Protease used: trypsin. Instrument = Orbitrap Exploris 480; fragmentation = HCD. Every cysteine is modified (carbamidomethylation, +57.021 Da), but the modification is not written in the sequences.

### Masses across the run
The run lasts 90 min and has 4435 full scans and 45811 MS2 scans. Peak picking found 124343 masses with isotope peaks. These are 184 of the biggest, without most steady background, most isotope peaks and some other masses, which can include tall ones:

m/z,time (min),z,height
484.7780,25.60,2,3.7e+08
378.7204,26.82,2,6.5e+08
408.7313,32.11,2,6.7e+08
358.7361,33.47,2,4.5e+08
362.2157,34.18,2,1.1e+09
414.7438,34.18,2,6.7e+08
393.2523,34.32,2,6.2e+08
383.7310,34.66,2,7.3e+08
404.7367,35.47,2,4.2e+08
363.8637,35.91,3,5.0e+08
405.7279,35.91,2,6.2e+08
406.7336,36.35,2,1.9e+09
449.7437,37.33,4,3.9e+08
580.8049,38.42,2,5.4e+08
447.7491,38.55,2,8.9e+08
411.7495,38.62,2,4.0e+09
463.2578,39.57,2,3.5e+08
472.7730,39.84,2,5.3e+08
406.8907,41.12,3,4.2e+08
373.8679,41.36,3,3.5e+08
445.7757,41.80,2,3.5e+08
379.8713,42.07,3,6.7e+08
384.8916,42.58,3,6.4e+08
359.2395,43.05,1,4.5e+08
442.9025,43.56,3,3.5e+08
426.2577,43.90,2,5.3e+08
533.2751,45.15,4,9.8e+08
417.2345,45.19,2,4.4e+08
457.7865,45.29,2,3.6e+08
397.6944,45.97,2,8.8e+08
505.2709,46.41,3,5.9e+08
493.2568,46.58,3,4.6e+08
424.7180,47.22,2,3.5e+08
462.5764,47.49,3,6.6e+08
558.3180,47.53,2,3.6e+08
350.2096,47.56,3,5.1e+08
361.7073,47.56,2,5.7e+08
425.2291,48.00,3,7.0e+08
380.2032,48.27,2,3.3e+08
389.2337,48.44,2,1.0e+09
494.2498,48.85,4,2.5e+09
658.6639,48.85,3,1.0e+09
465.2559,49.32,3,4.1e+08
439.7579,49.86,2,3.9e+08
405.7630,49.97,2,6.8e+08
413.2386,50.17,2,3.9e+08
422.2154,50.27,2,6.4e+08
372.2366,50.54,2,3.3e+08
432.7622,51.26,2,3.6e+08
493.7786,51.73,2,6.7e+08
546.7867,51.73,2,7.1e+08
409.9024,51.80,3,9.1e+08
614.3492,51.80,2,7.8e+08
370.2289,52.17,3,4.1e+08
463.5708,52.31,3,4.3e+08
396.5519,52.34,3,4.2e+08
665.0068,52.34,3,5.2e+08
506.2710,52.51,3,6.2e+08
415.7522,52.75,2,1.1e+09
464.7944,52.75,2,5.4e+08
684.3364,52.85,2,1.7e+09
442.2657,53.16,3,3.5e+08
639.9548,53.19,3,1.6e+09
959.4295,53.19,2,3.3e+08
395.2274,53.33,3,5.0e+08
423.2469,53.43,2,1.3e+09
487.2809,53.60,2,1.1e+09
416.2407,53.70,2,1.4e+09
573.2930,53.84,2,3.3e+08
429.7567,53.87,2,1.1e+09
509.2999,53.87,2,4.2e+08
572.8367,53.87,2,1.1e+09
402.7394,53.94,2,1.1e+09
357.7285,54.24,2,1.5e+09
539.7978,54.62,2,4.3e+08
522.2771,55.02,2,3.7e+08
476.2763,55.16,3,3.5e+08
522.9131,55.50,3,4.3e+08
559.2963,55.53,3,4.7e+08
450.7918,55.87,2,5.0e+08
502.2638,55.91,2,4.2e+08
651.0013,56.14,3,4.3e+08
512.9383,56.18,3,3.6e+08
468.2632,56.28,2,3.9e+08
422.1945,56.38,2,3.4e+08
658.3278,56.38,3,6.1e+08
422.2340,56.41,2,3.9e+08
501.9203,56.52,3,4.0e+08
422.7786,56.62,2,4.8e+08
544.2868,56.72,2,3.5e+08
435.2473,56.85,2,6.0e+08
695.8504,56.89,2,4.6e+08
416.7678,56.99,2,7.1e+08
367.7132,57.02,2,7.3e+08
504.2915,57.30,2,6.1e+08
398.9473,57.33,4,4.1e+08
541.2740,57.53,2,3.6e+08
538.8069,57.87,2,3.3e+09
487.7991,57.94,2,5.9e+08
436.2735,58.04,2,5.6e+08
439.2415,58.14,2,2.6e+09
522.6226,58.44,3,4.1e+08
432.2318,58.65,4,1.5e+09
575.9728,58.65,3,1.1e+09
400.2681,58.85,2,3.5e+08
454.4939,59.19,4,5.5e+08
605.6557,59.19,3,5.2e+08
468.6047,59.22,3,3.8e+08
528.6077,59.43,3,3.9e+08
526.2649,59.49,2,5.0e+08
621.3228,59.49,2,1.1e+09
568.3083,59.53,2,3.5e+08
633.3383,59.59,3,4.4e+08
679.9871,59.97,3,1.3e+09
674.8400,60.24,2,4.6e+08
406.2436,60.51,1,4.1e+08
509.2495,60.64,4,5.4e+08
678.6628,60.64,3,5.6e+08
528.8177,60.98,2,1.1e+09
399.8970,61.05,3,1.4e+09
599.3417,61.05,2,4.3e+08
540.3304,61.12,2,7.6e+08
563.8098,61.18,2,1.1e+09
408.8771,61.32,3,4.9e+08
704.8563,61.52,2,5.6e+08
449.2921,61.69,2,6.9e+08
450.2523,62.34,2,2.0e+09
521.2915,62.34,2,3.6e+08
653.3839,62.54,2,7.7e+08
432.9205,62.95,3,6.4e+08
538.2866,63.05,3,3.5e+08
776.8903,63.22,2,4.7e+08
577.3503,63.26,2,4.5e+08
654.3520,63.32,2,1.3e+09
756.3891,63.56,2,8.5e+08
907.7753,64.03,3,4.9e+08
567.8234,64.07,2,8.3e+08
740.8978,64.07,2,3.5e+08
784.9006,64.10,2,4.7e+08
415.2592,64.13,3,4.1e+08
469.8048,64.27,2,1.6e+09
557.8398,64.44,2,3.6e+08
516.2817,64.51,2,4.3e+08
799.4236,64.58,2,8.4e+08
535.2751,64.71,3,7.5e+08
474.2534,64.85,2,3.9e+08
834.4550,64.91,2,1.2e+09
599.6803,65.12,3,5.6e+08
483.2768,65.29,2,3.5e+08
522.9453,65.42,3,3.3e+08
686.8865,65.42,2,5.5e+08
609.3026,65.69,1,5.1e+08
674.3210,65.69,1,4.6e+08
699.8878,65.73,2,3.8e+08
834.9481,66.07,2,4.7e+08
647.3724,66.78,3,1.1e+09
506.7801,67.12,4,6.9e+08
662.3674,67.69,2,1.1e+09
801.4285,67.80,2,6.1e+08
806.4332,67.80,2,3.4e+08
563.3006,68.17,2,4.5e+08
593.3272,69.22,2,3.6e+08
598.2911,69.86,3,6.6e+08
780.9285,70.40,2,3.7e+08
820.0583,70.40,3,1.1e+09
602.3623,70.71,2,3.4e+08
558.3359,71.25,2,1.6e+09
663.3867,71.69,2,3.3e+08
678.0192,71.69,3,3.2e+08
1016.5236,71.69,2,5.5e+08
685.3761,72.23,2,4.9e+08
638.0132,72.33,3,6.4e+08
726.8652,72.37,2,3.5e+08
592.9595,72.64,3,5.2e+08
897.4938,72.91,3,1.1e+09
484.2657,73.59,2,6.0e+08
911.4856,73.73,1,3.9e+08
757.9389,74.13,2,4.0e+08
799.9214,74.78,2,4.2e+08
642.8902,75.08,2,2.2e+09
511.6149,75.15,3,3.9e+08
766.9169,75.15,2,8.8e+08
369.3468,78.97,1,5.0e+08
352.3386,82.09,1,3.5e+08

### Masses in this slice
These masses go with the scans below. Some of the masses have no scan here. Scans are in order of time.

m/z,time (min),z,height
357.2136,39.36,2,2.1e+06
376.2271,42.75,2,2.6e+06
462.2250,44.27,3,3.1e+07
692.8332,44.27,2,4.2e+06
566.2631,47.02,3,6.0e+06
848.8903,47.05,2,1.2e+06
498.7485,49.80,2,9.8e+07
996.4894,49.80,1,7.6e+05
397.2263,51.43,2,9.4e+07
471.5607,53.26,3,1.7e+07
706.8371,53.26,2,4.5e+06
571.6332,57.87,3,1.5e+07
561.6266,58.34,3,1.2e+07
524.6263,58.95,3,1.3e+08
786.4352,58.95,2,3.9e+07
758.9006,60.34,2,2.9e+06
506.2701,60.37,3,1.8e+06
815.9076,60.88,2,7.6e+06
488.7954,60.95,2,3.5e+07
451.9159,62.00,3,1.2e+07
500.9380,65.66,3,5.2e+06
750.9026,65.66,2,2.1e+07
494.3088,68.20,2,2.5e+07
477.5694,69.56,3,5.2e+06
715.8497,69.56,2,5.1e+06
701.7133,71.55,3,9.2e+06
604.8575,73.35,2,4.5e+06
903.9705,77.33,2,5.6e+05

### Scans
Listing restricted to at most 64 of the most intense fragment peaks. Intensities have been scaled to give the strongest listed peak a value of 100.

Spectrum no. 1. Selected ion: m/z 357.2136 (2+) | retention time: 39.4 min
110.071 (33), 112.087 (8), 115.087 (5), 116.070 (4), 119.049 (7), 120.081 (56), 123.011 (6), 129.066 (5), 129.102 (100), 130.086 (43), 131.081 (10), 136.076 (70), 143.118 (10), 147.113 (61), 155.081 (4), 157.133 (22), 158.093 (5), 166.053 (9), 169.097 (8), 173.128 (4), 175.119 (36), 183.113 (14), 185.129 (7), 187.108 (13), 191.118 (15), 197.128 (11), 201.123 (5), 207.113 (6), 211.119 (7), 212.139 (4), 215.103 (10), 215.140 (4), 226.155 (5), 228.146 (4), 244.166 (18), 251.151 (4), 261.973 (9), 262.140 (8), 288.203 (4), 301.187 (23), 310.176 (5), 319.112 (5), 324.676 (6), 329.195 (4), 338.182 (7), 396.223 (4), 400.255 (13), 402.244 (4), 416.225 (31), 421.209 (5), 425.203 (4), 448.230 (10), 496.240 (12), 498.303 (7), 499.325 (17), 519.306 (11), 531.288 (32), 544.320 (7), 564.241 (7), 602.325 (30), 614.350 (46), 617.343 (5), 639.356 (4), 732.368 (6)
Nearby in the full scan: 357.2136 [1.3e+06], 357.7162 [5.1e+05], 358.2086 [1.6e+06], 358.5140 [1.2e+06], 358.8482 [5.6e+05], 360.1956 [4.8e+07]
ID: VDVVGPK
Confidence: 0.95
Fragment ions: y1 147.113, y2 244.166, y3 301.187, y4 400.255, y5 499.325, y6 614.350, b2 215.103, y1-18 129.102, y1-17 130.086, y2-18 226.155, a2 187.108

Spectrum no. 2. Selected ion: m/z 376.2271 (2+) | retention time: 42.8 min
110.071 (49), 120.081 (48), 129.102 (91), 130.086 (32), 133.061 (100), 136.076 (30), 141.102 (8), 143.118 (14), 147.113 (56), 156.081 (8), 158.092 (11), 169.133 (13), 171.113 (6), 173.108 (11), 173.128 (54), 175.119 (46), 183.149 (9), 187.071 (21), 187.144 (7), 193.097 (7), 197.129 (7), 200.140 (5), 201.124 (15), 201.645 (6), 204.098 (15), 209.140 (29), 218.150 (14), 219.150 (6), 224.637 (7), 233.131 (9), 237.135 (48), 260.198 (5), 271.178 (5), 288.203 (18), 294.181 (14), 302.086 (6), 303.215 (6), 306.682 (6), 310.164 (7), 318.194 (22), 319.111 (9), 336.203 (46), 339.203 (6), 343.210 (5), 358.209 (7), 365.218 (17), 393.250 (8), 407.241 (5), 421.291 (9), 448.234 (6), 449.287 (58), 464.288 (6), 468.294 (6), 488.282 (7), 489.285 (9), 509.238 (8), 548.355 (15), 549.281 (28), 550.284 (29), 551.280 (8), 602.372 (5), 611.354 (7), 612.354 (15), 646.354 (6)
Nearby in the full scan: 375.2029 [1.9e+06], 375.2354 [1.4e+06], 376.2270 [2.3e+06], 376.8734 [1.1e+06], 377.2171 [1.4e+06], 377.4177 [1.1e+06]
ID: HVVIVAN
Confidence: 0.95
Fragment ions: y1 133.061, y2 204.098, b2 237.135, b3 336.203, b4 449.287, b5 548.355, y2-17 187.071, b3-18 318.194, a2 209.140, a4 421.291, Imm-H 110.071

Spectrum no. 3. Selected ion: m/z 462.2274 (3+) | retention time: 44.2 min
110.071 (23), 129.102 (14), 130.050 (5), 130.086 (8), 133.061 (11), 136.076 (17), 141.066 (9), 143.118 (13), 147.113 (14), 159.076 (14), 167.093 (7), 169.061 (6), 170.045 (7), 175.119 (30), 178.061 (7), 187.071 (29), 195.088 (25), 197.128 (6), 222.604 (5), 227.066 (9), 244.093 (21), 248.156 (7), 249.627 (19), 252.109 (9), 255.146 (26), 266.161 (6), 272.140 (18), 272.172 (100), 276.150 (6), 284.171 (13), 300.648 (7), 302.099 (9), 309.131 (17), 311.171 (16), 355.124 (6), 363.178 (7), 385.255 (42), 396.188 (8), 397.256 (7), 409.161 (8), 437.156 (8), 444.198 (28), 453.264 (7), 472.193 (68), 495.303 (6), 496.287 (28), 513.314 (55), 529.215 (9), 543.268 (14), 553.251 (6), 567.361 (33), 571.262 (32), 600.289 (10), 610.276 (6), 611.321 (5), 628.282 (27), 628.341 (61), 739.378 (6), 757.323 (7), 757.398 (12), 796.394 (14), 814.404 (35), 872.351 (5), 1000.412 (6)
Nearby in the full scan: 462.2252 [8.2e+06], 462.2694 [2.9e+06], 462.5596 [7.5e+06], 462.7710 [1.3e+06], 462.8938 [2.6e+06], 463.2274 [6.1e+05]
ID: GHGGYVGEDQIPR
Confidence: 0.99
Fragment ions: y1 175.119, y2 272.172, y3 385.255, y4 513.314, y5 628.341, y7 814.404, b2 195.088, b3 252.109, b4 309.131, b5 472.193, b6 571.262, b7 628.282, b8 757.323, b9 872.351, b10 1000.412, y2-17 255.146, y4-18 495.303, y4-17 496.287, y5-17 611.321, y6-18 739.378, y7-18 796.394, b6-18 553.251, b7-18 610.276, a2 167.093, a5 444.198, a6 543.268, a7 600.289, GE-28 internal 159.076, GE-18 internal 169.061, GE internal 187.071, DQ internal 244.093, GED internal 302.099, Imm-H 110.071, Imm-Y 136.076

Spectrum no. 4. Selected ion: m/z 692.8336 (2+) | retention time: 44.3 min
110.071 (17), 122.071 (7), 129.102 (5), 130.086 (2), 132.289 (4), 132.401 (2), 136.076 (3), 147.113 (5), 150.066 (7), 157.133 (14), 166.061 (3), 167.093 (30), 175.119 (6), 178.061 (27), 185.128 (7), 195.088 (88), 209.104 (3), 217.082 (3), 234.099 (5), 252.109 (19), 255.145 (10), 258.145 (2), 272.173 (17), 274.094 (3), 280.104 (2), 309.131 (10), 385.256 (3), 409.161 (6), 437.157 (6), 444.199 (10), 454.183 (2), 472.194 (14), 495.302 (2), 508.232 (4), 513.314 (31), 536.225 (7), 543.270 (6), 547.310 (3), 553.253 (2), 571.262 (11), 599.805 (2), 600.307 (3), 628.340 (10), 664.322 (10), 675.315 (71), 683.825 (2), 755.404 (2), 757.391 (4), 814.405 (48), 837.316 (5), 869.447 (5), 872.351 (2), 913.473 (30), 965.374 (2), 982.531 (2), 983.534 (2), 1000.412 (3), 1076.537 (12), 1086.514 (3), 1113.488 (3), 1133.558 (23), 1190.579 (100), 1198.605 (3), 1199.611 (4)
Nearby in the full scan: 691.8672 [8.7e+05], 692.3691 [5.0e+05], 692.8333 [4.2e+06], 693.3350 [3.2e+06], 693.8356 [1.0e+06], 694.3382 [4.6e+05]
The same neutral mass as scan 3, in a different charge state and at about the same time. Recurring here: scan 3's b9, b10, y1, y2, y3, y4, y5 and y7.
ID: GHGGYVGEDQIPR
Confidence: 0.99
Fragment ions: y1 175.119, y2 272.173, y3 385.256, y4 513.314, y5 628.340, y6 757.391, y7 814.405, y8 913.473, y9 1076.537, y10 1133.558, y11 1190.579, y12^2 664.322, b2 195.088, b3 252.109, b4 309.131, b5 472.194, b6 571.262, b9 872.351, b10 1000.412, b11 1113.488, y2-17 255.145, y4-18 495.302, b3-18 234.099, b5-18 454.183, b6-18 553.253, a2 167.093, a5 444.199, a6 543.270, prec-18^2 683.825, Imm-H 110.071, Imm-Y 136.076

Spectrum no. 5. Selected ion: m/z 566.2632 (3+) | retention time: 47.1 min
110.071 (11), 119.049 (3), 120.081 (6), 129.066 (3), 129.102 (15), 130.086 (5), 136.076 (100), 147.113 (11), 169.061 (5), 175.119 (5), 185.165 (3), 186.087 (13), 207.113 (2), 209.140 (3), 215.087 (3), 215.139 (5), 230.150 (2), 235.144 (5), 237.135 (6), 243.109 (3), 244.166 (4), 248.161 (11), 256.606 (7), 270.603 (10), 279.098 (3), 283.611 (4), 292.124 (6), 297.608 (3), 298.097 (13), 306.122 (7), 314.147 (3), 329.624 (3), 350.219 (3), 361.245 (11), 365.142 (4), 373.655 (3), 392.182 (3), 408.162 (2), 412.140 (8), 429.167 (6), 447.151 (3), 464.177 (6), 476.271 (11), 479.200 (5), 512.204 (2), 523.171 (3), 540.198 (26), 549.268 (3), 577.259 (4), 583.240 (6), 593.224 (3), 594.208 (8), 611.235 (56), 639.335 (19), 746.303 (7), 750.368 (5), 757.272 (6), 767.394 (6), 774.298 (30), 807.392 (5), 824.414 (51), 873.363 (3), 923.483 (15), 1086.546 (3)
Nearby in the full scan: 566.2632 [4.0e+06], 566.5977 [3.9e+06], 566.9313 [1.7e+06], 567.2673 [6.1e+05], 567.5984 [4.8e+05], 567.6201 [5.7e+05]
ID: CHNQAYVGQYDLTK
Confidence: 0.99
Fragment ions: y1 147.113, y2 248.161, y3 361.245, y4 476.271, y5 639.335, y6 767.394, y7 824.414, y8 923.483, y9 1086.546, b2 298.097, b3 412.140, b4 540.198, b4^2 270.603, b5 611.235, b5^2 306.122, b6 774.298, b7 873.363, y1-18 129.102, y1-17 130.086, y2-18 230.150, y6-17 750.368, y7-17 807.392, b4-17 523.171, b5-18 593.224, b5-17 594.208, b5-17^2 297.608, b6-17 757.272, a4 512.204, a5 583.240, a6 746.303, GQ internal 186.087, LT internal 215.139, NQ internal 243.109, YD internal 279.098, NQA internal 314.147, YDL internal 392.182, GQYD internal 464.177, Imm-H 110.071, Imm-Y 136.076

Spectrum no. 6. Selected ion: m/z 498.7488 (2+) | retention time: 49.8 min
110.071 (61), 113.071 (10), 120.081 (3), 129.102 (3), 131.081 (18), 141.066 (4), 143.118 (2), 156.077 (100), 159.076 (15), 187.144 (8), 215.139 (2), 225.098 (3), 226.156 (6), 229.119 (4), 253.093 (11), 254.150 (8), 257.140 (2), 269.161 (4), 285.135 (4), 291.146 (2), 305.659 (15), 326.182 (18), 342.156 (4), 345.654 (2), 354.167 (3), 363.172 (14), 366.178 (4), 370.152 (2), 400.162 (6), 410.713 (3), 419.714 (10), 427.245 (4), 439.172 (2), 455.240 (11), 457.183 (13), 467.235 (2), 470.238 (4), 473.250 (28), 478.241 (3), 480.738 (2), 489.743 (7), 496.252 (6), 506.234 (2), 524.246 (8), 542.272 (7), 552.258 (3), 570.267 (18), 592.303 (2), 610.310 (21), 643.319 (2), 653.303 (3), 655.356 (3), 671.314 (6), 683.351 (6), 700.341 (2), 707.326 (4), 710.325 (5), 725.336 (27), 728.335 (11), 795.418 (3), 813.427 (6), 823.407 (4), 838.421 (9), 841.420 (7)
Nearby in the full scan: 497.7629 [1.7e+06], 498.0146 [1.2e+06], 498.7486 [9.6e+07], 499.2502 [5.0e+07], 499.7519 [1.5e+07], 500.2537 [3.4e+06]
ID: GTIDHFGLH
Confidence: 0.99
Fragment ions: y1 156.077, y2 269.161, y3 326.182, y4 473.250, y5 610.310, y5^2 305.659, y6 725.336, y6^2 363.172, y7 838.421, y7^2 419.714, y8^2 470.238, b2 159.076, b5 524.246, b6 671.314, b7 728.335, b8 841.420, y4-18 455.240, y6-18 707.326, y6-18^2 354.167, y7-18^2 410.713, b2-18 141.066, b3-18 254.150, b5-18 506.234, b6-18 653.303, b7-18 710.325, b8-18 823.407, a2 131.081, a5 496.252, a6 643.319, a7 700.341, a8 813.427, prec-18^2 489.743, TI-28 internal 187.144, TI internal 215.139, DH-28 internal 225.098, ID internal 229.119, DH internal 253.093, HF-28 internal 257.140, HF internal 285.135, HFG internal 342.156, IDH internal 366.178, DHF internal 400.162, DHFG internal 457.183, Imm-H 110.071, Imm-F 120.081

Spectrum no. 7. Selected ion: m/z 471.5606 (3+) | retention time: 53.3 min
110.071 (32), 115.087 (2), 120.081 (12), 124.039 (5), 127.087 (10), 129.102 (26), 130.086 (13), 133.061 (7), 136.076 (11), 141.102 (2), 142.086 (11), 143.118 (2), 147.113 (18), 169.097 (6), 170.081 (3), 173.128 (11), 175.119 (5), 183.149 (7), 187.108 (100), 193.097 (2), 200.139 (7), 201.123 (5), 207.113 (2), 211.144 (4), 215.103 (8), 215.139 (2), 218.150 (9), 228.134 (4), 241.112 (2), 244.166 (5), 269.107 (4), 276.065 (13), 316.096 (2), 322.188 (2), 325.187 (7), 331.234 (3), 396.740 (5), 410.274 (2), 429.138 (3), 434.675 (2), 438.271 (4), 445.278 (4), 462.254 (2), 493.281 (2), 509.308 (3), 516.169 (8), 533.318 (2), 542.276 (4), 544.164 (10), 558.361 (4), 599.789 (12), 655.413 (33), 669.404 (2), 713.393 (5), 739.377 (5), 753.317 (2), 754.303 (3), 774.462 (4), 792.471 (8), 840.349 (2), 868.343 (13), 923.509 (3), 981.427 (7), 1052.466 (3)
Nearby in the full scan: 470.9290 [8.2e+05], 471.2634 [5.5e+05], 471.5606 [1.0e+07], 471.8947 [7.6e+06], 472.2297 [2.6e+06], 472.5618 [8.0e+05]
ID: DVDCMHPLNLAK
Confidence: 0.99
Fragment ions: y1 147.113, y2 218.150, y3 331.234, y4 445.278, y5 558.361, y6 655.413, y7 792.471, y7^2 396.740, y8 923.509, y9^2 542.276, y10^2 599.789, b2 215.103, y1-18 129.102, y1-17 130.086, y2-18 200.139, y2-17 201.123, a2 187.108, PL-28 internal 183.149, PL internal 211.144, LN internal 228.134, MH-28 internal 241.112, MH internal 269.107, DC internal 276.065, PLN internal 325.187, CMH internal 429.138, PLNL internal 438.271, PLNLA internal 509.308, DCMH internal 544.164, Imm-H 110.071

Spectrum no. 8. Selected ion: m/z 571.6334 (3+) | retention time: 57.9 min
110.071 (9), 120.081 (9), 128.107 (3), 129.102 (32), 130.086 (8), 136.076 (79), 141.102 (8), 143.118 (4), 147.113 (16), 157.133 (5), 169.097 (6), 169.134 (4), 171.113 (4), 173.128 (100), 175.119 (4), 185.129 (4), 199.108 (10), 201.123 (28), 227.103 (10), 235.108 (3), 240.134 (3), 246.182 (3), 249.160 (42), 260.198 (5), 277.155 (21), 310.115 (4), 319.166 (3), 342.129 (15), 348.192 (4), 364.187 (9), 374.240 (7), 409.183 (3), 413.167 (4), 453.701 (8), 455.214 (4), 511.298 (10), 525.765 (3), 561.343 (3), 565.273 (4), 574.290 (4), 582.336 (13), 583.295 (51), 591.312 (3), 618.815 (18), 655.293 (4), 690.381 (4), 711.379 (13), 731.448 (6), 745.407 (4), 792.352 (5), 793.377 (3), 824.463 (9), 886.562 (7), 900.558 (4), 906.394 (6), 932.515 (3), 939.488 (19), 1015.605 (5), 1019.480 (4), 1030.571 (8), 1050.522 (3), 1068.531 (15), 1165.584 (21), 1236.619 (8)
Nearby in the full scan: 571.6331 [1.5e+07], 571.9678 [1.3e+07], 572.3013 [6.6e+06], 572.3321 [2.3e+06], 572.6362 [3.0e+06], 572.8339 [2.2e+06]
ID: SLYIAPEDLEAHNIK
Confidence: 0.99
Fragment ions: y1 147.113, y2 260.198, y3 374.240, y4 511.298, y5 582.336, y6 711.379, y7 824.463, y8 939.488, y9 1068.531, y10 1165.584, y10^2 583.295, y11 1236.619, y11^2 618.815, b2 201.123, b3 364.187, y1-18 129.102, y1-17 130.086, y9-18 1050.522, y9-18^2 525.765, y10-18^2 574.290, a2 173.128, AP-28 internal 141.102, IA-28 internal 157.133, AP internal 169.097, IA internal 185.129, PE-28 internal 199.108, PE internal 227.103, LY-28 internal 249.160, LY internal 277.155, PED internal 342.129, YIA internal 348.192, APED internal 413.167, PEDL internal 455.214, PEDLEA internal 655.293, Imm-H 110.071, Imm-Y 136.076

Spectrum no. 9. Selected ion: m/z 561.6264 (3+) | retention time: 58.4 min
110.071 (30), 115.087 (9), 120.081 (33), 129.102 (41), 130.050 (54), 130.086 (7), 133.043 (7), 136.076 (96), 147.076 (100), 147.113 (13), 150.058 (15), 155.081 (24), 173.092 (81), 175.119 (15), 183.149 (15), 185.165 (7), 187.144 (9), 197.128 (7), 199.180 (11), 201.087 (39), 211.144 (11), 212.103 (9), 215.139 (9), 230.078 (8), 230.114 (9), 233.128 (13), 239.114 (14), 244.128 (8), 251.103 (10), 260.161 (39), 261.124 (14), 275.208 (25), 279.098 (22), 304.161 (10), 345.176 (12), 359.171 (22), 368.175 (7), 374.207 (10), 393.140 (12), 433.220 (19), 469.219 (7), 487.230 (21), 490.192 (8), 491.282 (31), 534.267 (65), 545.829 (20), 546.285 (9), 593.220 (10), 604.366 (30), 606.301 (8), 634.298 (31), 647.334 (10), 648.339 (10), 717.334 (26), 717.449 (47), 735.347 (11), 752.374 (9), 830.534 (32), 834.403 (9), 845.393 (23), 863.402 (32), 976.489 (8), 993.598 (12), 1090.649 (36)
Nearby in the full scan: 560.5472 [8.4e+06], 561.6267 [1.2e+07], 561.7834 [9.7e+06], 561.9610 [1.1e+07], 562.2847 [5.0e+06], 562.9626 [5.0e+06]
ID: AEYDNPYILITDKK
Confidence: 0.99
Fragment ions: y1 147.113, y2 275.208, y4 491.282, y5 604.366, y6 717.449, y7 830.534, y8 993.598, y9 1090.649, y9^2 545.829, b2 201.087, b5 593.220, y1-18 129.102, y1-17 130.086, a2 173.092, TDK internal 345.176, PYI internal 374.207, YDN internal 393.140, YDNP internal 490.192, Imm-Y 136.076

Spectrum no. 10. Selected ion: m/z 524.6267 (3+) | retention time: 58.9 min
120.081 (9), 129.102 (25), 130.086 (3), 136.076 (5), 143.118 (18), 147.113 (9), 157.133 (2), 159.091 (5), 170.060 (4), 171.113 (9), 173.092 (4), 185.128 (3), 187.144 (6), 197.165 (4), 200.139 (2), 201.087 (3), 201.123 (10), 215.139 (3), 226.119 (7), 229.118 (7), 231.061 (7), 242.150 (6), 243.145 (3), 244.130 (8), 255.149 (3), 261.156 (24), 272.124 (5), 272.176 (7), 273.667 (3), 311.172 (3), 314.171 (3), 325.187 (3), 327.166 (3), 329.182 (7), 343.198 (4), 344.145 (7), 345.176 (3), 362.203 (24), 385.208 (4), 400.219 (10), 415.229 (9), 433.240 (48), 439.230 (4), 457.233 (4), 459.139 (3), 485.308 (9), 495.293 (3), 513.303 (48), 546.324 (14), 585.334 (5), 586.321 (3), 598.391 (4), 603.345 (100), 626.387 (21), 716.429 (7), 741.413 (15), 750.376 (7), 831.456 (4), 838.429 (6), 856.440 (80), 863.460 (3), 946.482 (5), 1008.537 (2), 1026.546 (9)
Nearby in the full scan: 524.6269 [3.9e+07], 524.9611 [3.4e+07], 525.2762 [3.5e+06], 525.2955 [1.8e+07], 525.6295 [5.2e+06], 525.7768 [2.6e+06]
ID: KAEALLDDIGIATNK
Confidence: 0.99
Fragment ions: y1 147.113, y2 261.156, y3 362.203, y4 433.240, y5 546.324, y5^2 273.667, y6 603.345, y7 716.429, y8 831.456, y9 946.482, b2 200.139, b3 329.182, b4 400.219, b5 513.303, b6 626.387, b7 741.413, b8 856.440, b10 1026.546, y1-18 129.102, y1-17 130.086, y2-18 243.145, y2-17 244.130, y3-17 345.176, y3-17^2 173.092, y4-18 415.229, y6-18 585.334, y6-17 586.321, b3-18 311.172, b5-18 495.293, b8-18 838.429, b10-18 1008.537, a5 485.308, a6 598.391, IG-28 internal 143.118, AL-28 internal 157.133, IG internal 171.113, AL internal 185.128, AE internal 201.087, LD-28 internal 201.123, LD internal 229.118, DD internal 231.061, GIA internal 242.150, AEA internal 272.124, EAL internal 314.171, GIAT internal 343.198, LDD internal 344.145, AEAL internal 385.208

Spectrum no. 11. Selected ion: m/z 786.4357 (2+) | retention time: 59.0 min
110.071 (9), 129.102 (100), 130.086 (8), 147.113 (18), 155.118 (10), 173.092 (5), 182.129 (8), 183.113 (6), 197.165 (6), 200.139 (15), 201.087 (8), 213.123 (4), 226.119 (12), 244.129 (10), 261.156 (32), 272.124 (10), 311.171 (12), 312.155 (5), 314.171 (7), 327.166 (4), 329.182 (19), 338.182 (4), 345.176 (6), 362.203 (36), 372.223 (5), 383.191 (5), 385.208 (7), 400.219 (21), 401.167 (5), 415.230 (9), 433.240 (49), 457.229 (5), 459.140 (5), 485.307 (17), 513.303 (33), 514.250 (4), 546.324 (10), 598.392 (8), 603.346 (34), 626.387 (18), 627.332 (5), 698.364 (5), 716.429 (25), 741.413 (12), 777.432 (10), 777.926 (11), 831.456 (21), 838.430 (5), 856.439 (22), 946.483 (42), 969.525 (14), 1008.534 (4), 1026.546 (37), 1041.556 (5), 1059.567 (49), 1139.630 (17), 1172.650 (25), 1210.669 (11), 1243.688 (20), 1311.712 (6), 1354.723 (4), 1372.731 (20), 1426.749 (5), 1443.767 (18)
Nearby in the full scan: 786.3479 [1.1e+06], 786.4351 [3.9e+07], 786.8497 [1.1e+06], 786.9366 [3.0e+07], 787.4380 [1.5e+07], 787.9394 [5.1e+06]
The same neutral mass as scan 10, at another charge and at about the same time. Recurring here: that scan's y2, y3, y4, y5, y6, y7, y8 and y9.
ID: KAEALLDDIGIATNK
Confidence: 0.99
Fragment ions: y1 147.113, y2 261.156, y3 362.203, y4 433.240, y5 546.324, y6 603.346, y7 716.429, y8 831.456, y9 946.483, y10 1059.567, y11 1172.650, y12 1243.688, y13 1372.731, y14 1443.767, b2 200.139, b3 329.182, b4 400.219, b5 513.303, b6 626.387, b7 741.413, b8 856.439, b9 969.525, b10 1026.546, b11 1139.630, b12 1210.669, b13 1311.712, y1-18 129.102, y1-17 130.086, y2-17 244.129, y3-17 345.176, y4-18 415.230, y10-18 1041.556, y13-18 1354.723, y14-17 1426.749, b2-18 182.129, b2-17 183.113, b3-18 311.171, b3-17 312.155, b4-17 383.191, b8-18 838.430, b10-18 1008.534, a4 372.223, a5 485.307, a6 598.392, prec-18^2 777.432, prec-17^2 777.926, AT internal 173.092, AE internal 201.087, AEA internal 272.124, EAL internal 314.171, AEAL internal 385.208, DDIG internal 401.167, LLDD internal 457.229

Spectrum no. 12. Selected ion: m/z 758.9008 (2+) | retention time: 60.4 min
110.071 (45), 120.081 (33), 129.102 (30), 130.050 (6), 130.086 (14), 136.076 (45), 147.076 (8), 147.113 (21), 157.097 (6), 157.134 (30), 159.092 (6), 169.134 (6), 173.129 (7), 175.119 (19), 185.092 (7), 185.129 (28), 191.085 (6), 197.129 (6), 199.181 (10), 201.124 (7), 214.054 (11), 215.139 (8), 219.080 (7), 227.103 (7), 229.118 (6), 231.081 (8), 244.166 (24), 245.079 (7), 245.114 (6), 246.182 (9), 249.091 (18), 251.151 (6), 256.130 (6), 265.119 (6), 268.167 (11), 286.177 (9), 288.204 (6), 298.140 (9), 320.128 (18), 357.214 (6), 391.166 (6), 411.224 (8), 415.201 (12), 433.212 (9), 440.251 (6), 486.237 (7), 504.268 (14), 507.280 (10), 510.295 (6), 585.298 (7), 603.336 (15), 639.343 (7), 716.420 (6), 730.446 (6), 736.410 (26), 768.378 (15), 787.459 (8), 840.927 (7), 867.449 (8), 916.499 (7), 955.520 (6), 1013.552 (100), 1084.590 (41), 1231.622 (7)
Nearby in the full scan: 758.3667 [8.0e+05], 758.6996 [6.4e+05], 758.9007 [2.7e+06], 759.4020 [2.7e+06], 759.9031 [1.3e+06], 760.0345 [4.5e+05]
ID: ALTM[+15.9949]APEAIVEEVK
Confidence: 0.99
Fragment ions: y1 147.113, y2 246.182, y4 504.268, y5 603.336, y6 716.420, y7 787.459, y8 916.499, y9^2 507.280, y10 1084.590, y11 1231.622, b2 185.129, b3 286.177, b4 433.212, y1-18 129.102, y1-17 130.086, y3-18 357.214, b3-18 268.167, b4-18 415.201, b5-64 440.251, b5-18 486.237, a2 157.134, M[+15.9949]A-28 internal 191.085, LT-18 internal 197.129, VE-28 internal 201.124, LT internal 215.139, M[+15.9949]A internal 219.080, PE internal 227.103, VE internal 229.118, TM[+15.9949]-18 internal 231.081, TM[+15.9949] internal 249.091, APE internal 298.140, TM[+15.9949]A internal 320.128, PEAI internal 411.224, PEAIV internal 510.295

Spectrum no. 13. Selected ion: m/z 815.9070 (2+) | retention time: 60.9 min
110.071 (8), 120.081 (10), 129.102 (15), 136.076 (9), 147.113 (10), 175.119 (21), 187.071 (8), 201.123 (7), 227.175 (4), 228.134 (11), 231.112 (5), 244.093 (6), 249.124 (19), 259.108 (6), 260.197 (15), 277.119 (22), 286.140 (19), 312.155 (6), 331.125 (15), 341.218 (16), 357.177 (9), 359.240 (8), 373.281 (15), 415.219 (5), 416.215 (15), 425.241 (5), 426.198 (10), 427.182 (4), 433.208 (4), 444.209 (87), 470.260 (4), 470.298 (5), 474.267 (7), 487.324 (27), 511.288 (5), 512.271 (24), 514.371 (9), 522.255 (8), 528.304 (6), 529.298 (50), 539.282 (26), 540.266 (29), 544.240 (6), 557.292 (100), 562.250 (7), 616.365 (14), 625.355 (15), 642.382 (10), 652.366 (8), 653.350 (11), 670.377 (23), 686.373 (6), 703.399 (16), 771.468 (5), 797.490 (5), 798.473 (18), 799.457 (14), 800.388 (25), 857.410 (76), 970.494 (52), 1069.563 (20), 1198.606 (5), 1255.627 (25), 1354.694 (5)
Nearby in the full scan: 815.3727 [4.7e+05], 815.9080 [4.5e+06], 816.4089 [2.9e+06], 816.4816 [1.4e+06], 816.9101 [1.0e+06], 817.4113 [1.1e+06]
ID: EFVGEVLGPNDDIAR
Confidence: 0.99
Fragment ions: y1 175.119, y3 359.240, y4 474.267, y7 800.388, y8 857.410, y9 970.494, y10 1069.563, y11 1198.606, y12 1255.627, y13 1354.694, b2 277.119, b4 433.208, b5 562.250, b2-18 259.108, b5-18 544.240, a2 249.124, VGE internal 286.140, Imm-F 120.081

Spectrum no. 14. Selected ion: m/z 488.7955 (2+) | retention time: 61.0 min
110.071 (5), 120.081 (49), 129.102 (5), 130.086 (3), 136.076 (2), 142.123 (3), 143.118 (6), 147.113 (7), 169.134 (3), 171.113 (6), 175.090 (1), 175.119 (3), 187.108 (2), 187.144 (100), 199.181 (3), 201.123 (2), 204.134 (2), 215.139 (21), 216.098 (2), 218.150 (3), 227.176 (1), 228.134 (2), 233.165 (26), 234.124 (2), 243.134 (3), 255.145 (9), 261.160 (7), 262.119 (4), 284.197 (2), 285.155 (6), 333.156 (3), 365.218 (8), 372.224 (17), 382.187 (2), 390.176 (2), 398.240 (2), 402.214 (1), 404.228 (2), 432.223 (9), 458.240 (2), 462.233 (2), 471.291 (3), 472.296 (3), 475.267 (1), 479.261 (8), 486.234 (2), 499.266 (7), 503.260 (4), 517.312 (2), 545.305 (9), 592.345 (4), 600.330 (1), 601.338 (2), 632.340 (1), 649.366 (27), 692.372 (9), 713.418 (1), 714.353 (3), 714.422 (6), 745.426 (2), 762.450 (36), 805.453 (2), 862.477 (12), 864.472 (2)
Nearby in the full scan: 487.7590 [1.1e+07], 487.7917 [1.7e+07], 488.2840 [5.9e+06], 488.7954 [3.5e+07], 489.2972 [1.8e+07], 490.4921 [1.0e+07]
ID: TIIGINFAK
Confidence: 0.99
Fragment ions: y1 147.113, y2 218.150, y3 365.218, y4 479.261, y5 592.345, y6 649.366, y7 762.450, b2 215.139, y1-18 129.102, y1-17 130.086, y2-17 201.123, y4-17 462.233, y6-17 632.340, y7-17 745.426, a2 187.144, IG-28 internal 143.118, IG internal 171.113, II-28 internal 199.181, II internal 227.176, IN internal 228.134, NF-28 internal 234.124, NF internal 262.119, IIG internal 284.197, GIN internal 285.155, NFA internal 333.156, IGIN internal 398.240, GINF internal 432.223, Imm-F 120.081

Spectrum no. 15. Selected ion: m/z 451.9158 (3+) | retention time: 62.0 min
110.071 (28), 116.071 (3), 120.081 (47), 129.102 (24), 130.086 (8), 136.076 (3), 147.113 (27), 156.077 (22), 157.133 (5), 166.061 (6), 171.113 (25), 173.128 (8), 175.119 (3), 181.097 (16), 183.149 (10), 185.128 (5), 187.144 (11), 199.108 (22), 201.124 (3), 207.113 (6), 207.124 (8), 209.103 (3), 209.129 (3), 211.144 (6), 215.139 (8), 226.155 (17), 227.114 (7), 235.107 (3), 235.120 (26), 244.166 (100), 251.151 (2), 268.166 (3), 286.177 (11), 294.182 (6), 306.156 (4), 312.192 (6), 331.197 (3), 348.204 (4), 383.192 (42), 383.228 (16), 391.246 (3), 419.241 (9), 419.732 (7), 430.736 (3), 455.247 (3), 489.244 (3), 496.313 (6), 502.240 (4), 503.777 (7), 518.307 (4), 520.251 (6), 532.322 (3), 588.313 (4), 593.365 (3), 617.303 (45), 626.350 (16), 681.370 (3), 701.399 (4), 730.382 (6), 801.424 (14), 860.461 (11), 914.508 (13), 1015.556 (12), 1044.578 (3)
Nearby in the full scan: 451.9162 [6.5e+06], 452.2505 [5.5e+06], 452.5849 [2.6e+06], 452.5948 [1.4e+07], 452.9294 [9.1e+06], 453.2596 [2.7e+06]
ID: FSIPAHLVYVAH
Confidence: 0.99
Fragment ions: y1 156.077, y2 227.114, y4 489.244, y5 588.313, y6 701.399, y7^2 419.732, y8^2 455.247, y9^2 503.777, b2 235.107, y2-18 209.103, a2 207.113, Imm-H 110.071, Imm-F 120.081, Imm-Y 136.076

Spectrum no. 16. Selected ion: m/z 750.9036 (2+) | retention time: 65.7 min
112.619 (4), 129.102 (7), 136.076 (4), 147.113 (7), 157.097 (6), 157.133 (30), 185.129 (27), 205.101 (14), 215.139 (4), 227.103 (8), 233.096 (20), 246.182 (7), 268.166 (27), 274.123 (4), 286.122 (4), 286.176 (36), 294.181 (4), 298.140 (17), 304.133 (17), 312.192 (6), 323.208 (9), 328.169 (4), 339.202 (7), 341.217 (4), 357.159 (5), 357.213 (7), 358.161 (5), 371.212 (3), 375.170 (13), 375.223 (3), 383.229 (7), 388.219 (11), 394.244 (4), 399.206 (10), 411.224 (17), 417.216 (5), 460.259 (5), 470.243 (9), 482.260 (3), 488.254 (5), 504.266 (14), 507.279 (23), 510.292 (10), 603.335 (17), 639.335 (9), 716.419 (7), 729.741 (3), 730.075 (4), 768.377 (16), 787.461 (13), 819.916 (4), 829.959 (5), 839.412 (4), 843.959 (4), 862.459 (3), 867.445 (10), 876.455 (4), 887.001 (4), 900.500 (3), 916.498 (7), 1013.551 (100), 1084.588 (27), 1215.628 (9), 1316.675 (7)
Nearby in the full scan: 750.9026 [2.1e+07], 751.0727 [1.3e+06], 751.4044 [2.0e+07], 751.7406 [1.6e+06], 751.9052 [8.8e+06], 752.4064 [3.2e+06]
Against scan 12, this peptide measures about 15.99 Da lighter. Shared peaks include scan 12's y2, y4, y5, y6, y7, y8, y9^2 and y10. Moved by the same mass: that scan's b4 to 417.216, y11 to 1215.628.
ID: ALTMAPEAIVEEVK
Confidence: 0.99
Fragment ions: y1 147.113, y2 246.182, y3 375.223, y4 504.266, y5 603.335, y6 716.419, y7 787.461, y8 916.498, y9 1013.551, y9^2 507.279, y10 1084.588, y11 1215.628, y12 1316.675, b2 185.129, b3 286.176, b4 417.216, b5 488.254, y1-18 129.102, y3-18 357.213, b3-18 268.166, b4-18 399.206, b5-18 470.243, a2 157.133, a5 460.259, TM-28 internal 205.101, LT internal 215.139, PE internal 227.103, TM internal 233.096, TMA-18 internal 286.122, APE internal 298.140, TMA internal 304.133, VEE internal 358.161, PEAI internal 411.224, PEAIV internal 510.292, PEAIVE internal 639.335

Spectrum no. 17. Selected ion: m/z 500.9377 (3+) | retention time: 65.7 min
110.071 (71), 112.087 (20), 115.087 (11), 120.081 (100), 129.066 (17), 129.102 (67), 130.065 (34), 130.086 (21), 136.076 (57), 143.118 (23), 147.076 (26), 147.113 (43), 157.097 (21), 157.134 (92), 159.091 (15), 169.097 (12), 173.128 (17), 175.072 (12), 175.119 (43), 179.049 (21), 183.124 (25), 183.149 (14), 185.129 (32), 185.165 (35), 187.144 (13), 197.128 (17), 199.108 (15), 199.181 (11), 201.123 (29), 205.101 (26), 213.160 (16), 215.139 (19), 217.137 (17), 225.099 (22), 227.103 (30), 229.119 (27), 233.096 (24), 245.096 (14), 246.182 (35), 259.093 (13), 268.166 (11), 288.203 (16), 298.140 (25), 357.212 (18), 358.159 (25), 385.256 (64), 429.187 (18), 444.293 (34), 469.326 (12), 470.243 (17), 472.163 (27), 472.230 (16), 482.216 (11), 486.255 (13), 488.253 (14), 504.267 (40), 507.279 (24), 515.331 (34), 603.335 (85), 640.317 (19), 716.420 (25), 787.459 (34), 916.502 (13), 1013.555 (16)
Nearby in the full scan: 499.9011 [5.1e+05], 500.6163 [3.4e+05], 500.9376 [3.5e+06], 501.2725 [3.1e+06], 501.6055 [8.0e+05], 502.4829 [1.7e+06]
The same neutral mass as scan 16, at another charge and at about the same time. Recurring here: scan 16's y2, y4, y5, y6, y7, y8, y9 and y9^2.
ID: ALTMAPEAIVEEVK
Confidence: 0.99
Fragment ions: y1 147.113, y2 246.182, y4 504.267, y5 603.335, y6 716.420, y7 787.459, y8 916.502, y9 1013.555, y9^2 507.279, b2 185.129, b5 488.253, y1-18 129.102, y1-17 130.086, y3-18 357.212, y4-18 486.255, b3-18 268.166, b5-18 470.243, a2 157.134, APE internal 298.140, VEE internal 358.159

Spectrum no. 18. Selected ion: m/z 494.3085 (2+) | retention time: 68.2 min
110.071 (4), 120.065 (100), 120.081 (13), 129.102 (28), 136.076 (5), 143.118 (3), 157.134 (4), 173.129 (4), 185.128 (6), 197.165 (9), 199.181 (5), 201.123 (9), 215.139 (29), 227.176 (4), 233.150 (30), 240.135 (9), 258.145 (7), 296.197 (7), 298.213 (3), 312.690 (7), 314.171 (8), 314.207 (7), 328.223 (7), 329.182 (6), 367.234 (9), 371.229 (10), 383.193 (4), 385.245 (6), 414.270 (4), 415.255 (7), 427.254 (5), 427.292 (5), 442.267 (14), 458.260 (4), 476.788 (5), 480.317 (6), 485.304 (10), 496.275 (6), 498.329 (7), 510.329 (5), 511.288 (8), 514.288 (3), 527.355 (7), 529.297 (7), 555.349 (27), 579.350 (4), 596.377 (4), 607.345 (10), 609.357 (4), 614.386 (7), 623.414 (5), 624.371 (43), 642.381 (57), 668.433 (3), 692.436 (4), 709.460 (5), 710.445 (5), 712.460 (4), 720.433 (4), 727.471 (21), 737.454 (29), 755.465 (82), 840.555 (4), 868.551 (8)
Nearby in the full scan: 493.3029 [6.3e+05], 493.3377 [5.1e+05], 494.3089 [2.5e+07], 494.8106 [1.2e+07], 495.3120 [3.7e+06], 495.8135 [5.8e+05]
ID: KEALLSLLT
Confidence: 0.99
Fragment ions: y1 120.065, y2 233.150, b2 258.145, b3 329.182, b4 442.267, b5 555.349, b6 642.381, b7 755.465, b8 868.551, y2-18 215.139, y3-18 328.223, y4-18 415.255, y7-18 712.460, b2-18 240.135, b6-18 624.371, b6-18^2 312.690, b7-18 737.454, a4 414.270, a5 527.355, a6 614.386, a7 727.471, a8 840.555, prec-18^2 485.304, AL-28 internal 157.134, LS-28 internal 173.129, AL internal 185.128, LL-28 internal 199.181, LS internal 201.123, LL internal 227.176, LLS-18 internal 296.197, ALL internal 298.213, EAL internal 314.171, LLS internal 314.207, ALLS internal 385.245, EALL internal 427.254, LLSL internal 427.292

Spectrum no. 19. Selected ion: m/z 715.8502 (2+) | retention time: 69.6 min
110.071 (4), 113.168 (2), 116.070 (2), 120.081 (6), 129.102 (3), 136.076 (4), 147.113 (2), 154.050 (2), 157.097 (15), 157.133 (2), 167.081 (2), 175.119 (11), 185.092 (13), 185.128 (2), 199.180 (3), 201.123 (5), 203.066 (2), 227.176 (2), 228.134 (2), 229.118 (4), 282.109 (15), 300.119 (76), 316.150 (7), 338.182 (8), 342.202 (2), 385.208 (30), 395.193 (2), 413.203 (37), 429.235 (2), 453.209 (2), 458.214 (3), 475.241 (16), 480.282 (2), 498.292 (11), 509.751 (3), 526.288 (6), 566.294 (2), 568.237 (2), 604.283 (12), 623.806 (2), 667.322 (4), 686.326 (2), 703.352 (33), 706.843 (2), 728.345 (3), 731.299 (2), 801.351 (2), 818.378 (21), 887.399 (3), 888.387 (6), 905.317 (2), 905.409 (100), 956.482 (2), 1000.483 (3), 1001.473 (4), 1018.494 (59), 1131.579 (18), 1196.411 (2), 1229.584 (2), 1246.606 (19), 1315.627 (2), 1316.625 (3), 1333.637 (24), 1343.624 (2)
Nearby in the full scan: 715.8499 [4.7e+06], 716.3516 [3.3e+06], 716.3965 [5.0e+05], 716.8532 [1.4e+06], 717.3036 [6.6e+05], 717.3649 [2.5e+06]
ID: PSDLLSDVEHYR
Confidence: 0.99
Fragment ions: y1 175.119, y2 338.182, y3 475.241, y4 604.283, y5 703.352, y6 818.378, y7 905.409, y7^2 453.209, y8 1018.494, y8^2 509.751, y9 1131.579, y9^2 566.294, y10 1246.606, y10^2 623.806, y11 1333.637, y11^2 667.322, b2 185.092, b3 300.119, b4 413.203, b5 526.288, b7 728.345, y3-17 458.214, y5-17 686.326, y6-17 801.351, y7-18 887.399, y7-17 888.387, y8-18 1000.483, y8-17 1001.473, y10-17 1229.584, y11-18 1315.627, b2-18 167.081, b3-18 282.109, b4-18 395.193, a2 157.097, a4 385.208, a5 498.292, prec-18^2 706.843, LL-28 internal 199.180, LS internal 201.123, SD internal 203.066, LL internal 227.176, DL internal 229.118, SDL internal 316.150, DLL internal 342.202, SDLL internal 429.235, Imm-H 110.071, Imm-Y 136.076, y11-18+i 1316.625

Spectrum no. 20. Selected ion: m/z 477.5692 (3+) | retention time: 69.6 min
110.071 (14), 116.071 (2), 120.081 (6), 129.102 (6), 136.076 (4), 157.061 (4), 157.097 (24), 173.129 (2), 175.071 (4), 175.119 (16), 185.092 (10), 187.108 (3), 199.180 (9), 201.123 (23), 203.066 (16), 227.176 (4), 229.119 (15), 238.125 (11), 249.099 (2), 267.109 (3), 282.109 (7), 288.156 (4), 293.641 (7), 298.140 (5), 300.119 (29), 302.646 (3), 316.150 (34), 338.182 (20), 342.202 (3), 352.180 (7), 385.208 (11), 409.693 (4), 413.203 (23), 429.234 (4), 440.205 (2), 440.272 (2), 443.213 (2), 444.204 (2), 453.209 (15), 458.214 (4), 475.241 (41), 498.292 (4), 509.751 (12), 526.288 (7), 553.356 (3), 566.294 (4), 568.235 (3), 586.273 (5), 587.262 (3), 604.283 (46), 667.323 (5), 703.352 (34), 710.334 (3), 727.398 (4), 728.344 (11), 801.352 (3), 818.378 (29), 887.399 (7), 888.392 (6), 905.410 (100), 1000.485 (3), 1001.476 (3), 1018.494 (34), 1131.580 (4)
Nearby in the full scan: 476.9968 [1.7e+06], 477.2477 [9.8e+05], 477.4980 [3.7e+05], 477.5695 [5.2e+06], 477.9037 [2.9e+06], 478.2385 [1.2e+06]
Same neutral mass as scan 19, at another charge and at about the same time. Shared peaks include that scan's y6, y7, y7^2, y8, y8^2, y9, y9^2 and y11^2.
ID: PSDLLSDVEHYR
Confidence: 0.99
Fragment ions: y1 175.119, y2 338.182, y3 475.241, y3^2 238.125, y4 604.283, y4^2 302.646, y5 703.352, y5^2 352.180, y6 818.378, y6^2 409.693, y7 905.410, y7^2 453.209, y8 1018.494, y8^2 509.751, y9 1131.580, y9^2 566.294, y11^2 667.323, b2 185.092, b3 300.119, b4 413.203, b5 526.288, b7 728.344, y3-17 458.214, y4-18 586.273, y4-17 587.262, y4-18^2 293.641, y6-17 801.352, y7-18 887.399, y7-17 888.392, y7-18^2 444.204, y8-18 1000.485, y8-17 1001.476, b3-18 282.109, b7-18 710.334, a2 157.097, a4 385.208, a5 498.292, LS-28 internal 173.129, SD-28 internal 175.071, LL-28 internal 199.180, LS internal 201.123, SD internal 203.066, LL internal 227.176, DL internal 229.119, EH-18 internal 249.099, EH internal 267.109, SDL-18 internal 298.140, SDL internal 316.150, DLL internal 342.202, SDLL internal 429.234, Imm-H 110.071, Imm-Y 136.076

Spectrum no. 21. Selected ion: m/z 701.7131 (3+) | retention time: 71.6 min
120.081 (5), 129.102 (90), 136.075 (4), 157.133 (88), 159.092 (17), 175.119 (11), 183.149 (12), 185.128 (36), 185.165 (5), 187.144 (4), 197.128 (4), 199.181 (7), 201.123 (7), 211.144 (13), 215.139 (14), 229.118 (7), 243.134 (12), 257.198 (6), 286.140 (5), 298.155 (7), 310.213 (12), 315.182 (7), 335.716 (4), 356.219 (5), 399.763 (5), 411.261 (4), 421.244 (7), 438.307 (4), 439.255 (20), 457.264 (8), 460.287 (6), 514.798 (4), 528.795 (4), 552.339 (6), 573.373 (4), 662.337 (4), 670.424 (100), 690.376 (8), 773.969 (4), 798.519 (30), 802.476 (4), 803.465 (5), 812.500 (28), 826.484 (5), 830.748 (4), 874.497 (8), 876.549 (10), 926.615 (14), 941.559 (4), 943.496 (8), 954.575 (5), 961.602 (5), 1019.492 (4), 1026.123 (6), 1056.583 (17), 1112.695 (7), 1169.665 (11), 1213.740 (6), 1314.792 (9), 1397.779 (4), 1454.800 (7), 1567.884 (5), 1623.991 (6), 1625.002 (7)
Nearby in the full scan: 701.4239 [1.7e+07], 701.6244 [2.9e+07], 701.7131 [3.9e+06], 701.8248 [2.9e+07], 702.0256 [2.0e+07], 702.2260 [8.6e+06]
ID: PAHWGLVEEPLALSSVLER
Confidence: 0.80
Lower-ranked matches: none of these (0.20)
Fragment ions: y1 175.119, y6 690.376, y7 803.465, y8 874.497, b6 662.337, b9 1019.492, Imm-W 159.092

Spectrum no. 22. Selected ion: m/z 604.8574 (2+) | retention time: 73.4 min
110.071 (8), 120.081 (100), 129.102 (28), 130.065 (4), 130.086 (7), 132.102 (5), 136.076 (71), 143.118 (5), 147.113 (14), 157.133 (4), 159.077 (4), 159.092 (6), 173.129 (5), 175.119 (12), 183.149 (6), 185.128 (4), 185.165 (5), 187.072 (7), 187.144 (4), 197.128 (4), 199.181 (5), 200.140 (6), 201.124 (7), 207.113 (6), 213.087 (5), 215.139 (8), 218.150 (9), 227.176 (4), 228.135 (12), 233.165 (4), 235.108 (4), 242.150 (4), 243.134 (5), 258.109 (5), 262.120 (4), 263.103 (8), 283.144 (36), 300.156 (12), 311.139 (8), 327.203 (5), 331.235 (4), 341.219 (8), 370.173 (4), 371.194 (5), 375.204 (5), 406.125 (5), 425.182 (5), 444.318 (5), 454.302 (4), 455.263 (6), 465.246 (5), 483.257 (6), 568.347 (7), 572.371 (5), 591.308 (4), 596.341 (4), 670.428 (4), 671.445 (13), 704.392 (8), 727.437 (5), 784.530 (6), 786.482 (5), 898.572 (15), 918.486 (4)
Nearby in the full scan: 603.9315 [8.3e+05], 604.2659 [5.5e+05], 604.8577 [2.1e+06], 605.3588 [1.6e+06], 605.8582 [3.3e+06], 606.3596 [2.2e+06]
ID: YFNLVQLIAK
Confidence: 0.99
Fragment ions: y1 147.113, y2 218.150, y3 331.235, y4 444.318, y5 572.371, y6 671.445, y7 784.530, y8 898.572, b2 311.139, b3 425.182, y1-18 129.102, y1-17 130.086, y2-18 200.140, y2-17 201.124, a2 283.144, prec-17^2 596.341, IA-28 internal 157.133, IA internal 185.128, LI-28 internal 199.181, LI internal 227.176, NL internal 228.135, QL internal 242.150, FN internal 262.120, NLV internal 327.203, LVQ internal 341.219, FNL internal 375.204, LVQL internal 454.302, NLVQ internal 455.263, Imm-F 120.081, Imm-Y 136.076

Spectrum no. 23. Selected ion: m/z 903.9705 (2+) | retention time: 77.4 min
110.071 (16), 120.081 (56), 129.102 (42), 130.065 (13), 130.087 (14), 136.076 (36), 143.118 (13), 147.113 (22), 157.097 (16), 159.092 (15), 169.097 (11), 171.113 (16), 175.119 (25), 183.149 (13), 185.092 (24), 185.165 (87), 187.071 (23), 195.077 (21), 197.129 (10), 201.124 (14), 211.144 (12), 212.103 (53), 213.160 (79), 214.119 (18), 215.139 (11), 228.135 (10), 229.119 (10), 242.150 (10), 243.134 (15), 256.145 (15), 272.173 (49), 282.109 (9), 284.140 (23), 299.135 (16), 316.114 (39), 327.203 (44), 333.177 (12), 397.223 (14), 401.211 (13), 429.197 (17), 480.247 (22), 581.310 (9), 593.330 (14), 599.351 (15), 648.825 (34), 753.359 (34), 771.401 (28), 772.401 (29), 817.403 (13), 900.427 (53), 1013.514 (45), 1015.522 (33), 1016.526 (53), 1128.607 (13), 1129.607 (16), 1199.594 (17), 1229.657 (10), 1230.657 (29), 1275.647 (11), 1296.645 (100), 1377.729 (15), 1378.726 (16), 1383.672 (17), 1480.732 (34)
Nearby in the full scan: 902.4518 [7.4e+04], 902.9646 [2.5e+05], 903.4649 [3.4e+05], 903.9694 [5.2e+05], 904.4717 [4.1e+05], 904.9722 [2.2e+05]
ID: IVNPSPWLFCLFGEK
Confidence: 0.99
Fragment ions: y1 147.113, y3 333.177, y4 480.247, y5 593.330, y6 753.359, y7 900.427, y8 1013.514, y9 1199.594, y10 1296.645, y10^2 648.825, y11 1383.672, y12 1480.732, b2 213.160, b3 327.203, y1-18 129.102, y1-17 130.087, a2 185.165, PS-28 internal 157.097, PS internal 185.092, GE internal 187.071, NP internal 212.103, VN internal 214.119, PW-28 internal 256.145, PW internal 284.140, NPS internal 299.135, PWL internal 397.223, PSPWL internal 581.310, PWLFCL internal 817.403, Imm-F 120.081, Imm-W 159.092

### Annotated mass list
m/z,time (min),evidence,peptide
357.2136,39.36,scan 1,VDVVGPK
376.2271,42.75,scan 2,HVVIVAN
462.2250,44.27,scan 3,GHGGYVGEDQIPR
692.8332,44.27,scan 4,GHGGYVGEDQIPR
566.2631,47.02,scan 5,CHNQAYVGQYDLTK
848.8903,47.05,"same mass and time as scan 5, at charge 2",CHNQAYVGQYDLTK
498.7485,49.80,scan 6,GTIDHFGLH
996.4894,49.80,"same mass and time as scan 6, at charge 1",GTIDHFGLH
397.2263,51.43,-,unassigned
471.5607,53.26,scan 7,DVDCMHPLNLAK
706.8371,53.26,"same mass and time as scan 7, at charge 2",DVDCMHPLNLAK
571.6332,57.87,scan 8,SLYIAPEDLEAHNIK
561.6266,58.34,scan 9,AEYDNPYILITDKK
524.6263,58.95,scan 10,KAEALLDDIGIATNK
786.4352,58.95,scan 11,KAEALLDDIGIATNK
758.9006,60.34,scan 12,ALTM[+15.9949]APEAIVEEVK
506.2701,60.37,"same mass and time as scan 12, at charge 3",ALTM[+15.9949]APEAIVEEVK
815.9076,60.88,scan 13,EFVGEVLGPNDDIAR
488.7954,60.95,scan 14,TIIGINFAK
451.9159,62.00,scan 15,FSIPAHLVYVAH
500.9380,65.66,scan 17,ALTMAPEAIVEEVK
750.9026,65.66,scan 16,ALTMAPEAIVEEVK
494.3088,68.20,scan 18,KEALLSLLT
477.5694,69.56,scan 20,PSDLLSDVEHYR
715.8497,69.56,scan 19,PSDLLSDVEHYR
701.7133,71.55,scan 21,PAHWGLVEEPLALSSVLER (uncertain)
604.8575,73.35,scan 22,YFNLVQLIAK
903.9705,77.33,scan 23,IVNPSPWLFCLFGEK